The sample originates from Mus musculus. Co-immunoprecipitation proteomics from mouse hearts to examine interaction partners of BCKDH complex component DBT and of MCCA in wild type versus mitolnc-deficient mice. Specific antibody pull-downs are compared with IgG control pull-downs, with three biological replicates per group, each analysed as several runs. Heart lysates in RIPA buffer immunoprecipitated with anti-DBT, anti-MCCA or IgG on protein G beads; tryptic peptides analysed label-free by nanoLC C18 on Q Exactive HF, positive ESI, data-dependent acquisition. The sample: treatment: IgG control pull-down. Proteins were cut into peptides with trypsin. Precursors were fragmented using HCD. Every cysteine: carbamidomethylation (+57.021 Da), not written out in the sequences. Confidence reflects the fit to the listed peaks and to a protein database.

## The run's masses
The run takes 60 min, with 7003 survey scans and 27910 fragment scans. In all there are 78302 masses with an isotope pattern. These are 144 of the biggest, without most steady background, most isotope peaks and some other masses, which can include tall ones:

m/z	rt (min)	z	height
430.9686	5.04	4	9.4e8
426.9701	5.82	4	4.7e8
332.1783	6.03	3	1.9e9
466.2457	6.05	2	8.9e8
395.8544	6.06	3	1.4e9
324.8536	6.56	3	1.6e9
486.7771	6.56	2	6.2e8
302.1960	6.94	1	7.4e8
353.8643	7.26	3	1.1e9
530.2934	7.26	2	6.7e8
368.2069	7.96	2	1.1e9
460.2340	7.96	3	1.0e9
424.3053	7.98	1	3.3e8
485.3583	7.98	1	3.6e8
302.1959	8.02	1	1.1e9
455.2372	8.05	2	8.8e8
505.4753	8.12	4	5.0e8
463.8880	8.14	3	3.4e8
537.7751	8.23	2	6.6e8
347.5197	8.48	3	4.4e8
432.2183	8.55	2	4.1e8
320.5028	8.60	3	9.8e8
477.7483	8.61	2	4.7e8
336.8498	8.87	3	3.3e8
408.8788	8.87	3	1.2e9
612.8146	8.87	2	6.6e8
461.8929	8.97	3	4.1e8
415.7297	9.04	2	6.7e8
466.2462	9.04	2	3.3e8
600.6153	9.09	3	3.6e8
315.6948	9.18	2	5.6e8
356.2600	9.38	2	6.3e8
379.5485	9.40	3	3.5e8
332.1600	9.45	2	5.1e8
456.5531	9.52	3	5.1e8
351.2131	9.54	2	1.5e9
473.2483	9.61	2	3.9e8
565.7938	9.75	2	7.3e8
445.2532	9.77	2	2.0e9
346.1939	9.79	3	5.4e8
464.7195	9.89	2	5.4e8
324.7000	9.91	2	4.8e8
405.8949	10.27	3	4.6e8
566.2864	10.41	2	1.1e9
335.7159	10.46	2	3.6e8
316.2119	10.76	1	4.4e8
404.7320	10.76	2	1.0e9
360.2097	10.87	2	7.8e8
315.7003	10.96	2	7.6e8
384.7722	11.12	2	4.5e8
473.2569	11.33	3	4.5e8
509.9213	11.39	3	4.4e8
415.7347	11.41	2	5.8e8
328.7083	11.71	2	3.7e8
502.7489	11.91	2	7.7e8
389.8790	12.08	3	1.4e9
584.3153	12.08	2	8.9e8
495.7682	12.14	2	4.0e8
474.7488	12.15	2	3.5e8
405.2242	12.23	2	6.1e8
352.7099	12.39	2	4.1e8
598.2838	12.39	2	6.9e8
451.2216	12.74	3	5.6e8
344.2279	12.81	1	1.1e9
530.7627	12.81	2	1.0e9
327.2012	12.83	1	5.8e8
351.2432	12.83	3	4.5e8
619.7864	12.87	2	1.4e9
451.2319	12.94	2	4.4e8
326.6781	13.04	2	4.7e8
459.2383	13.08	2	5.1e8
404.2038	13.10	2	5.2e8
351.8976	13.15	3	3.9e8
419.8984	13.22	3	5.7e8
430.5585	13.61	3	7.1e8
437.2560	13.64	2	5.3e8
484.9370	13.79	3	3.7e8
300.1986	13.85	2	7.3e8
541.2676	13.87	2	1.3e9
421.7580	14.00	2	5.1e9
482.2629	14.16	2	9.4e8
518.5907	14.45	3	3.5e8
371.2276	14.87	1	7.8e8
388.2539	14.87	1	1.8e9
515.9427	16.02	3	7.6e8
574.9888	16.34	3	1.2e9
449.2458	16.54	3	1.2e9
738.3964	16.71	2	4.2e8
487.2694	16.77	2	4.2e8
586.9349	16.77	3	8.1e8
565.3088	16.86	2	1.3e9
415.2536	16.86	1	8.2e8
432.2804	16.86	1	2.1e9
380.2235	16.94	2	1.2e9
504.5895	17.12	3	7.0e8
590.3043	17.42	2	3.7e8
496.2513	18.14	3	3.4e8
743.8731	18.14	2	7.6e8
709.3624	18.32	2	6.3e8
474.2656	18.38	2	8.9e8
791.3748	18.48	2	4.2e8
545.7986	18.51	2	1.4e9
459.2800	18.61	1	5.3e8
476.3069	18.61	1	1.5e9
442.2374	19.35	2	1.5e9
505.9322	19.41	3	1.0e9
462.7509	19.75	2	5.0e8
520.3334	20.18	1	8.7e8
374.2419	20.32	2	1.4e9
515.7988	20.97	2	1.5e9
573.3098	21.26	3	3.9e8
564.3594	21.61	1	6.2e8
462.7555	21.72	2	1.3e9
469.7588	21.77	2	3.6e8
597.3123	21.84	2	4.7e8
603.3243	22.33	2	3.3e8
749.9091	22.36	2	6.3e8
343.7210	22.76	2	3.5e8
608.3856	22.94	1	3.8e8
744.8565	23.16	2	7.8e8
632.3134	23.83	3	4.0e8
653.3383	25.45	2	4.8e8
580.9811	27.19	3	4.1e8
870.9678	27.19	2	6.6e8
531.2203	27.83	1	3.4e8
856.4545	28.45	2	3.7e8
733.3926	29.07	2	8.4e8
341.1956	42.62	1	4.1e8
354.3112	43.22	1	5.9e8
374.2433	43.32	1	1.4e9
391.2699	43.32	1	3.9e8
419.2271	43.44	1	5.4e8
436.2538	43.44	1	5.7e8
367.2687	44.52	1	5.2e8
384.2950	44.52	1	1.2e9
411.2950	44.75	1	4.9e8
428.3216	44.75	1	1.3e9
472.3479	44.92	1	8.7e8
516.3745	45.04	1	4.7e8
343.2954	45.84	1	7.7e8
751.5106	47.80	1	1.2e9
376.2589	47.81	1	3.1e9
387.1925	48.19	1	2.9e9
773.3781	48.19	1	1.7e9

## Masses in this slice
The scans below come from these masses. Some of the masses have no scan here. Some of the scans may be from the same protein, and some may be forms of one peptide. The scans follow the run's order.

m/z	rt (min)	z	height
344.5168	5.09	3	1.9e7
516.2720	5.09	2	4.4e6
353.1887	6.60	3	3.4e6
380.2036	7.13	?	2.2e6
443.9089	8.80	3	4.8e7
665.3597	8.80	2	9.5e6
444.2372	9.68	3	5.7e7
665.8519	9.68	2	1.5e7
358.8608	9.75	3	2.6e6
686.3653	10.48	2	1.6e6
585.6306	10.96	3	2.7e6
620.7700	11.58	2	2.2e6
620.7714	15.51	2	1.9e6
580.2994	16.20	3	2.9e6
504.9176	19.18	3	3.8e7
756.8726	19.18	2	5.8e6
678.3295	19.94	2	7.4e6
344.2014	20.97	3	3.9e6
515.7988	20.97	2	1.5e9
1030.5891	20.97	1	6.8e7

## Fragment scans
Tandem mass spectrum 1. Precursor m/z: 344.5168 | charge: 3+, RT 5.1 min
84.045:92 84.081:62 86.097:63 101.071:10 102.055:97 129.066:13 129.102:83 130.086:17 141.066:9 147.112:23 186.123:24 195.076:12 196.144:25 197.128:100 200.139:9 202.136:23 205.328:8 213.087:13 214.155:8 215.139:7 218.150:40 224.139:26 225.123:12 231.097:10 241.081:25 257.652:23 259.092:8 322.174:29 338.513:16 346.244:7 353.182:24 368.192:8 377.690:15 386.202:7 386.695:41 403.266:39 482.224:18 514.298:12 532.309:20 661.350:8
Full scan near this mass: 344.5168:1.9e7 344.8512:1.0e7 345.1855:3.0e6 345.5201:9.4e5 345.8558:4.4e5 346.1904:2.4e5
Proposed peptides: {"QLEEEGKAK": "very high, 99%"}
Fragment ions: {"147.112": "y1 +K", "218.150": "y2 +A", "346.244": "y3 +K", "403.266": "y4 +G", "202.136": "y4^2+", "532.309": "y5 +E", "661.350": "y6 +E", "129.102": "y1-18", "130.086": "y1-17", "200.139": "y2-18", "514.298": "y5-18", "257.652": "y5-18^2+", "322.174": "y6-18^2+", "386.695": "y7-18^2+", "224.139": "b2-18", "225.123": "b2-17", "353.182": "b3-18", "482.224": "b4-18", "101.071": "a1", "214.155": "a2", "338.513": "p-18^3+", "186.123": "int GK", "231.097": "int EE-28", "241.081": "int EE-18", "259.092": "int EE", "386.202": "int EGKA", "84.045": "imm. E-18", "84.081": "imm. K-17", "86.097": "imm. L/I", "102.055": "imm. E"}

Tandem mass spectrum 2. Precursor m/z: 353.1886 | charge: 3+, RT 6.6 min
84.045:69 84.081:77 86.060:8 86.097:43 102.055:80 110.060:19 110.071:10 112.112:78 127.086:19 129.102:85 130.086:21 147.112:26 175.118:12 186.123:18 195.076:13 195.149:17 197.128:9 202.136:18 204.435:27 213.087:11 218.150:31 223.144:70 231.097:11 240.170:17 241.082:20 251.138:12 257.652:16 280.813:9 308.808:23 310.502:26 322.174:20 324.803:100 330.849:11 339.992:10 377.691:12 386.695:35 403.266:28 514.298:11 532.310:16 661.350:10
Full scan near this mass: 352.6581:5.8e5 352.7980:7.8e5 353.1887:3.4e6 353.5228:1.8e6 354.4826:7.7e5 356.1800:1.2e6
Relative to scan 1, the neutral mass is about 26.02 Da heavier. Shared peaks include scan 1's y1, y2, y4, y4^2+, y5 and y6.
Proposed peptides: {"[Delta:H(2)C(2)]-QLEEEGKAK": "moderate, 80%"}
Fragment ions: {"147.112": "y1 +K", "218.150": "y2 +A", "403.266": "y4 +GK", "202.136": "y4^2+", "532.310": "y5 +E", "661.350": "y6 +E", "129.102": "y1-18", "130.086": "y1-17", "514.298": "y5-18", "257.652": "y5-18^2+", "322.174": "y6-18^2+", "386.695": "y7-18^2+", "251.138": "b2-17", "127.086": "a1", "240.170": "a2", "84.045": "imm. E-18", "84.081": "imm. K-17", "86.097": "imm. L/I", "102.055": "imm. E"}

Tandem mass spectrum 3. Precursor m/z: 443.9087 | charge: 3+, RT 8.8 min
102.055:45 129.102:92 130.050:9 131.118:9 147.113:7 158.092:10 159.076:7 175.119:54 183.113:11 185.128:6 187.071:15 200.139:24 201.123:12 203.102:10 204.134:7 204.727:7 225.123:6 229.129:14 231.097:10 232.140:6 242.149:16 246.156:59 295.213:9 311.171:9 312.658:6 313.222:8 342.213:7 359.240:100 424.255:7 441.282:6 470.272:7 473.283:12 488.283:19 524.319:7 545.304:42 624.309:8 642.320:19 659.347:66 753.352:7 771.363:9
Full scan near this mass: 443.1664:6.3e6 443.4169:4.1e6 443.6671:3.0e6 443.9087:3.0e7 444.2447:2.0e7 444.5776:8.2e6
Proposed peptides: {"AKLQTENGELAR": "very high, 98%"}
Fragment ions: {"175.119": "y1 +R", "246.156": "y2 +A", "359.240": "y3 +L", "488.283": "y4 +E", "545.304": "y5 +G", "659.347": "y6 +N", "200.139": "b2 +AK", "313.222": "b3 +L", "441.282": "b4 +Q", "158.092": "y1-17", "229.129": "y2-17", "342.213": "y3-17", "470.272": "y4-18", "642.320": "y6-17", "771.363": "y7-17", "183.113": "b2-17", "295.213": "b3-18", "424.255": "b4-17", "524.319": "b5-18", "159.076": "int GE-28", "185.128": "int LA", "187.071": "int GE", "203.102": "int TE-28", "231.097": "int TE", "242.149": "int LQ", "102.055": "imm. E"}

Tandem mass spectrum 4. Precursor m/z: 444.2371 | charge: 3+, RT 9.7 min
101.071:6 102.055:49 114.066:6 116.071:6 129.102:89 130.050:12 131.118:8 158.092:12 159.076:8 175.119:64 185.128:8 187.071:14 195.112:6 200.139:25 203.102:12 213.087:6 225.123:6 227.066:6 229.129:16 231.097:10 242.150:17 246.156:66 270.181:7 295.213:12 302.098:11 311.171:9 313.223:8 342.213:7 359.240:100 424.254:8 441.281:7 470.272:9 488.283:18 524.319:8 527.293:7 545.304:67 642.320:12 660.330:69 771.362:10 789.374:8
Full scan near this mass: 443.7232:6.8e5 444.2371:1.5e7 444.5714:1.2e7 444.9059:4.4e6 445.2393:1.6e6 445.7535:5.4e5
Compared with scan 3, this peptide measures about 0.99 Da heavier. The peaks in common include scan 3's b2, b3, b4, y1, y2, y3, y4 and y5. Shifted by that mass: that scan's y6 to 660.330.
Proposed peptides: {"AKLQTEN[Deamidated]GELAR": "very high, 98%"}
Fragment ions: {"175.119": "y1 +R", "246.156": "y2 +A", "359.240": "y3 +L", "488.283": "y4 +E", "545.304": "y5 +G", "660.330": "y6 +N[Deamidated]", "789.374": "y7 +E", "200.139": "b2 +AK", "313.223": "b3 +L", "441.281": "b4 +Q", "158.092": "y1-17", "229.129": "y2-17", "342.213": "y3-17", "470.272": "y4-18", "527.293": "y5-18", "642.320": "y6-18", "771.362": "y7-18", "295.213": "b3-18", "424.254": "b4-17", "524.319": "b5-18", "159.076": "int GE-28", "185.128": "int LA", "187.071": "int GE", "203.102": "int TE-28", "213.087": "int TE-18", "231.097": "int TE", "242.150": "int LQ", "302.098": "int EN[Deamidated]G", "101.071": "imm. Q", "102.055": "imm. E"}

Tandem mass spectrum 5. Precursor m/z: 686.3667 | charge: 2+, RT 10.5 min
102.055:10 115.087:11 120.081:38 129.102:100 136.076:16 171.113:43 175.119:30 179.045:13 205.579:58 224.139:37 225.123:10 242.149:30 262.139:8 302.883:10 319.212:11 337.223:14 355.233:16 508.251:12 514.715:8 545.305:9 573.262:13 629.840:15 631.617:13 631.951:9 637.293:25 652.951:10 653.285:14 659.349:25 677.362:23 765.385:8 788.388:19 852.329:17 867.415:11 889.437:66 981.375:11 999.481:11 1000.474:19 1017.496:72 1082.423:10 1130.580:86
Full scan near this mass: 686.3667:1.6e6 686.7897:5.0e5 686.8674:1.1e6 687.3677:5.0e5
Compared with scan 3, the neutral mass is about 42.01 Da heavier. Shared peaks include that scan's y1, y5 and y6. Shifted by that mass: that scan's b2 to 242.149, b3 to 355.233.
Proposed peptides: {"[Acetyl]-AKLQTENGELAR": "high, 95%"}
Fragment ions: {"175.119": "y1 +R", "545.305": "y5", "659.349": "y6 +N", "788.388": "y7 +E", "889.437": "y8 +T", "1017.496": "y9 +Q", "1130.580": "y10 +L", "629.840": "y11^2+ +K", "242.149": "b2 +[Acetyl]-AK", "355.233": "b3 +L", "999.481": "y9-18", "1000.474": "y9-17", "224.139": "b2-18", "225.123": "b2-17", "337.223": "b3-18", "867.415": "b8-17", "677.362": "p-18^2+", "102.055": "imm. E"}

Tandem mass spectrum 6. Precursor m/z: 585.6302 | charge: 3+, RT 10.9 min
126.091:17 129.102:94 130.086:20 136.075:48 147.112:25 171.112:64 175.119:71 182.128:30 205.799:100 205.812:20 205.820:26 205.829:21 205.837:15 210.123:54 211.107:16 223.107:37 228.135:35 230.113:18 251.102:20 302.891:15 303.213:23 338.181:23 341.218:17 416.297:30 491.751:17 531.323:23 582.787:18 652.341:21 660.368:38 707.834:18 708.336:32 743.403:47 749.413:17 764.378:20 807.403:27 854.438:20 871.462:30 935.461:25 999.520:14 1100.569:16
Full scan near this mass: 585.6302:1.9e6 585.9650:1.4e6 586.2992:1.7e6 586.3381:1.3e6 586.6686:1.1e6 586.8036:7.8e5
Proposed peptides: {"[Acetyl]-GKLSYTQQM[Oxidation]EDLKR": "low, 55%", "GK[Acetyl]LSYTQQM[Oxidation]EDLKR": "low, 45%"}
Fragment ions (first sequence): {"175.119": "y1 +R", "303.213": "y2 +K", "416.297": "y3 +L", "531.323": "y4 +D", "660.368": "y5 +E", "807.403": "y6 +M[Oxidation]", "935.461": "y7 +Q", "582.787": "y9^2+ +TQ", "707.834": "y11^2+ +SY", "764.378": "y12^2+ +L", "228.135": "b2 +[Acetyl]-GK", "341.218": "b3 +L", "171.112": "b3^2+", "743.403": "y6-64", "871.462": "y7-64", "999.520": "y8-64", "1100.569": "y9-64", "210.123": "b2-18", "211.107": "b2-17", "223.107": "int SY-28", "230.113": "int TQ", "251.102": "int SY", "136.075": "imm. Y"}

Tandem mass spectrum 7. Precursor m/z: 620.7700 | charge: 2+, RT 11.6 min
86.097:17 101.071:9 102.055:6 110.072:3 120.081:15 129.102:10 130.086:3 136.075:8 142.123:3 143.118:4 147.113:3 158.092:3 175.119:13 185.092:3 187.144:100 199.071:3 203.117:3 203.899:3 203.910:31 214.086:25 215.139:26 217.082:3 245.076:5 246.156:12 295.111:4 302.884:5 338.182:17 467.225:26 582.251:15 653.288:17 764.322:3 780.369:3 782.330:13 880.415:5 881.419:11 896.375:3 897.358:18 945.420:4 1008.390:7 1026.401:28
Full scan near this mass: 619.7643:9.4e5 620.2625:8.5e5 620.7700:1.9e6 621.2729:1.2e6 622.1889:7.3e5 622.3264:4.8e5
Proposed peptides: {"TLEDQ[Deamidated]AN[Deamidated]EYR": "very high, 99%"}
Fragment ions: {"175.119": "y1 +R", "338.182": "y2 +Y", "467.225": "y3 +E", "582.251": "y4 +N[Deamidated]", "653.288": "y5 +A", "782.330": "y6 +Q[Deamidated]", "897.358": "y7 +D", "1026.401": "y8 +E", "215.139": "b2 +TL", "158.092": "y1-17", "764.322": "y6-18", "1008.390": "y8-18", "187.144": "a2", "217.082": "int ED-28", "245.076": "int ED", "86.097": "imm. L/I", "102.055": "imm. E", "136.075": "imm. Y"}

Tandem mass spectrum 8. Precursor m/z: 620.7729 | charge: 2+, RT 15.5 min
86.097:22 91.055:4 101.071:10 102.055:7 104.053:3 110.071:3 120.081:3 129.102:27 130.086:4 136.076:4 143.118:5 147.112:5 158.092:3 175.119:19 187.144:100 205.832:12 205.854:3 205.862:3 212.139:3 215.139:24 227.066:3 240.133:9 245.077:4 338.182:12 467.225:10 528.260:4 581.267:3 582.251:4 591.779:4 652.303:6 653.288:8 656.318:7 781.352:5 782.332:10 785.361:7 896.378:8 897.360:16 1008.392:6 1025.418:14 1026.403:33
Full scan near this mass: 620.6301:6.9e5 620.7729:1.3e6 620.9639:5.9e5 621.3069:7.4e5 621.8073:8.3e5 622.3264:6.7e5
The same precursor as scan 7, but 4 min later. Recurring here: scan 7's y1, y2, y3, y4, y5, y6, y7 and y8.
Proposed peptides: {"TLEDQ[Deamidated]AN[Deamidated]EYR": "very high, 98%"}
Fragment ions: {"175.119": "y1 +R", "338.182": "y2 +Y", "467.225": "y3 +E", "582.251": "y4 +N[Deamidated]", "653.288": "y5 +A", "782.332": "y6 +Q[Deamidated]", "897.360": "y7 +D", "1026.403": "y8 +E", "215.139": "b2 +TL", "158.092": "y1-17", "1008.392": "y8-18", "187.144": "a2", "227.066": "int ED-18", "245.077": "int ED", "86.097": "imm. L/I", "102.055": "imm. E", "136.076": "imm. Y"}

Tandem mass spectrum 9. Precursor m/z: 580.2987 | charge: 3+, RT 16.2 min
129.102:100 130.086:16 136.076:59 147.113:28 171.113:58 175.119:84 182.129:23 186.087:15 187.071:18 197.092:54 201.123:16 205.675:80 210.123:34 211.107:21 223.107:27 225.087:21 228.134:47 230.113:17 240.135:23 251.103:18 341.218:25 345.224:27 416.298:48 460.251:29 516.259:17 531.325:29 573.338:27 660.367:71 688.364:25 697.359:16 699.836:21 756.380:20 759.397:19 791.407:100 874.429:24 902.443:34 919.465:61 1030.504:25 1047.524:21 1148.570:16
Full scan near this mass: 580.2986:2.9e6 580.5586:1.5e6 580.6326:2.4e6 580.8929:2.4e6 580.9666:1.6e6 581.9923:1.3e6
Proposed peptides: {"GK[Acetyl]LSYTQQMEDLKR": "moderate, 65%", "[Acetyl]-GKLSYTQQMEDLKR": "very low, 30%"}
Fragment ions (first sequence): {"175.119": "y1 +R", "416.298": "y3 +LK", "531.325": "y4 +D", "660.367": "y5 +E", "791.407": "y6 +M", "919.465": "y7 +Q", "1047.524": "y8 +Q", "1148.570": "y9 +T", "699.836": "y11^2+ +SY", "756.380": "y12^2+ +L", "228.134": "b2 +GK[Acetyl]", "341.218": "b3 +L", "171.113": "b3^2+", "902.443": "y7-17", "1030.504": "y8-17", "210.123": "b2-18", "211.107": "b2-17", "201.123": "int LS", "223.107": "int SY-28", "230.113": "int TQ", "251.103": "int SY", "136.076": "imm. Y"}

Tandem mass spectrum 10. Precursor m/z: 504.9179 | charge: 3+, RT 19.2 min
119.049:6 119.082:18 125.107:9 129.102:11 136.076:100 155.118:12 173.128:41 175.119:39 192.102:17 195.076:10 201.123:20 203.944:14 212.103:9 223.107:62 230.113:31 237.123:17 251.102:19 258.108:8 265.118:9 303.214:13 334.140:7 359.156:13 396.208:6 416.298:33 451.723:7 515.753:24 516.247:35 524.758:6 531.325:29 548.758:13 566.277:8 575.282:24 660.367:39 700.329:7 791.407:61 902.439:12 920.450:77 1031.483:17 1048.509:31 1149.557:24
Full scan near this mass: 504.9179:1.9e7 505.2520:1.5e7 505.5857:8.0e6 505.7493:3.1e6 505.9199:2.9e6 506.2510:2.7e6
Proposed peptides: {"LSYTQQ[Deamidated]MEDLKR": "very high, 98%"}
Fragment ions: {"175.119": "y1 +R", "303.214": "y2 +K", "416.298": "y3 +L", "531.325": "y4 +D", "660.367": "y5 +E", "791.407": "y6 +M", "396.208": "y6^2+", "920.450": "y7 +Q[Deamidated]", "1048.509": "y8 +Q", "524.758": "y8^2+", "1149.557": "y9 +T", "575.282": "y9^2+", "700.329": "y11^2+ +SY", "201.123": "b2 +LS", "902.439": "y7-18", "451.723": "y7-18^2+", "1031.483": "y8-17", "515.753": "y8-18^2+", "516.247": "y8-17^2+", "566.277": "y9-18^2+", "173.128": "a2", "212.103": "int TQ-18", "223.107": "int SY-28", "230.113": "int TQ", "237.123": "int YT-28", "251.102": "int SY", "258.108": "int QQ[Deamidated]", "265.118": "int YT", "359.156": "int TQQ[Deamidated]", "136.076": "imm. Y"}

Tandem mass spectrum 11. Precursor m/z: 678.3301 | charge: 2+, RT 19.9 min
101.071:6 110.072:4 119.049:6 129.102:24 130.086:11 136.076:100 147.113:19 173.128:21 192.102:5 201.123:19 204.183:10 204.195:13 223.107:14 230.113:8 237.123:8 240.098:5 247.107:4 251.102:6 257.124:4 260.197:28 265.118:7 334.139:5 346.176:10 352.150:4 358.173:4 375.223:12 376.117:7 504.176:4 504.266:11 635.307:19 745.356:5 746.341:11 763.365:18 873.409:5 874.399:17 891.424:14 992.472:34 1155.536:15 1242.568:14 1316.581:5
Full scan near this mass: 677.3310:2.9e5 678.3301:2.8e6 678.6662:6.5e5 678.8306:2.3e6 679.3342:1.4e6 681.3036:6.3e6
Relative to scan 10, this peptide measures about 157.09 Da lighter. Shared peaks include scan 10's b2. Shifted by that mass: scan 10's y7 to 763.365 (y6 here), y8 to 891.424 (y7 here), y9 to 992.472 (y8 here).
Proposed peptides: {"LSYTQQMEDLK": "very high, 99%"}
Fragment ions: {"147.113": "y1 +K", "260.197": "y2 +L", "375.223": "y3 +D", "504.266": "y4 +E", "635.307": "y5 +M", "763.365": "y6 +Q", "891.424": "y7 +Q", "992.472": "y8 +T", "1155.536": "y9 +Y", "1242.568": "y10 +S", "201.123": "b2 +LS", "129.102": "y1-18", "130.086": "y1-17", "745.356": "y6-18", "746.341": "y6-17", "873.409": "y7-18", "874.399": "y7-17", "346.176": "b3-18", "173.128": "a2", "223.107": "int SY-28", "230.113": "int TQ", "237.123": "int YT-28", "247.107": "int YT-18", "251.102": "int SY", "257.124": "int QQ", "265.118": "int YT", "334.139": "int SYT-18", "352.150": "int SYT", "358.173": "int TQQ", "376.117": "int MED", "504.176": "int QMED", "101.071": "imm. Q", "136.076": "imm. Y"}

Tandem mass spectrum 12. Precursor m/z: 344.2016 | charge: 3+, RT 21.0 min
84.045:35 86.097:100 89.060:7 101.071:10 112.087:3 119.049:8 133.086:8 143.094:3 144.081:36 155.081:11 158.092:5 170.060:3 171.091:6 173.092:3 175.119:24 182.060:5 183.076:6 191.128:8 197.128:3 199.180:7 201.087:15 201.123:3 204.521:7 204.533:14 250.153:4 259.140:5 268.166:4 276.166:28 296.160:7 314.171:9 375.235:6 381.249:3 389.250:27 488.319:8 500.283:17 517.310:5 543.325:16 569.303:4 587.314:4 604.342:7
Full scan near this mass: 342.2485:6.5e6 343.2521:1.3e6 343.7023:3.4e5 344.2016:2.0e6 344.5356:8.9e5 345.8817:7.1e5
Proposed peptides: {"EALISQLTR": "very high, 99%"}
Fragment ions: {"175.119": "y1 +R", "276.166": "y2 +T", "389.250": "y3 +L", "517.310": "y4 +Q", "604.342": "y5 +S", "201.087": "b2 +EA", "314.171": "b3 +L", "158.092": "y1-17", "259.140": "y2-17", "500.283": "y4-17", "250.153": "y4-18^2+", "587.314": "y5-17", "183.076": "b2-18", "296.160": "b3-18", "173.092": "a2", "201.123": "int IS", "84.045": "imm. E-18", "86.097": "imm. L/I", "101.071": "imm. Q", "112.087": "imm. R-17"}

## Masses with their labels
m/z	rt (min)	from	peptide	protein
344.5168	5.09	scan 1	QLEEEGKAK	Myh6
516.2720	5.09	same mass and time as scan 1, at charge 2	QLEEEGKAK	Myh6
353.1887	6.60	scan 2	[Delta:H(2)C(2)]-QLEEEGKAK (uncertain)	Myh6, if the peptide is right
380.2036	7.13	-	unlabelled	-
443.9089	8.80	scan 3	AKLQTENGELAR	Myh6
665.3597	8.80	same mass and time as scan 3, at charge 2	AKLQTENGELAR	Myh6
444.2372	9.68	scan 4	AKLQTEN[Deamidated]GELAR	Myh6
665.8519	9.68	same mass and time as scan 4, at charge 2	AKLQTEN[Deamidated]GELAR	Myh6
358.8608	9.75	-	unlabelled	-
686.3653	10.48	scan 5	[Acetyl]-AKLQTENGELAR	Myh6
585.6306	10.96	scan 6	[Acetyl]-GKLSYTQQM[Oxidation]EDLKR (site uncertain)	Myh6
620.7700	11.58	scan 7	TLEDQ[Deamidated]AN[Deamidated]EYR	Myh6
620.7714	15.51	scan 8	TLEDQ[Deamidated]AN[Deamidated]EYR	Myh6
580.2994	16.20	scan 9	GK[Acetyl]LSYTQQMEDLKR (site uncertain)	Myh6
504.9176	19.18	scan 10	LSYTQQ[Deamidated]MEDLKR	Myh6
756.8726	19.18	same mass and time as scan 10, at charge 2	LSYTQQ[Deamidated]MEDLKR	Myh6
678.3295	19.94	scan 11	LSYTQQMEDLK	Myh6
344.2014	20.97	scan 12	EALISQLTR	Myh6 (or a close relative)
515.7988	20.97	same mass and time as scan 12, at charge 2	EALISQLTR	Myh6 (or a close relative)
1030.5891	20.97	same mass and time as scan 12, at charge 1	EALISQLTR	Myh6 (or a close relative)

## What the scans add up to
- Scans 1, 3, 4, 5, 6, 7, 8, 9, 10, 11 and 12: 7 peptides of Myosin-6 (Myh6, Q02566). These scans cover residues 1253-1262, 1280-1291 and 1297-1328 of its 1938 residues. 1 of the peptides could also come from a close relative. Scan 2 may belong here too.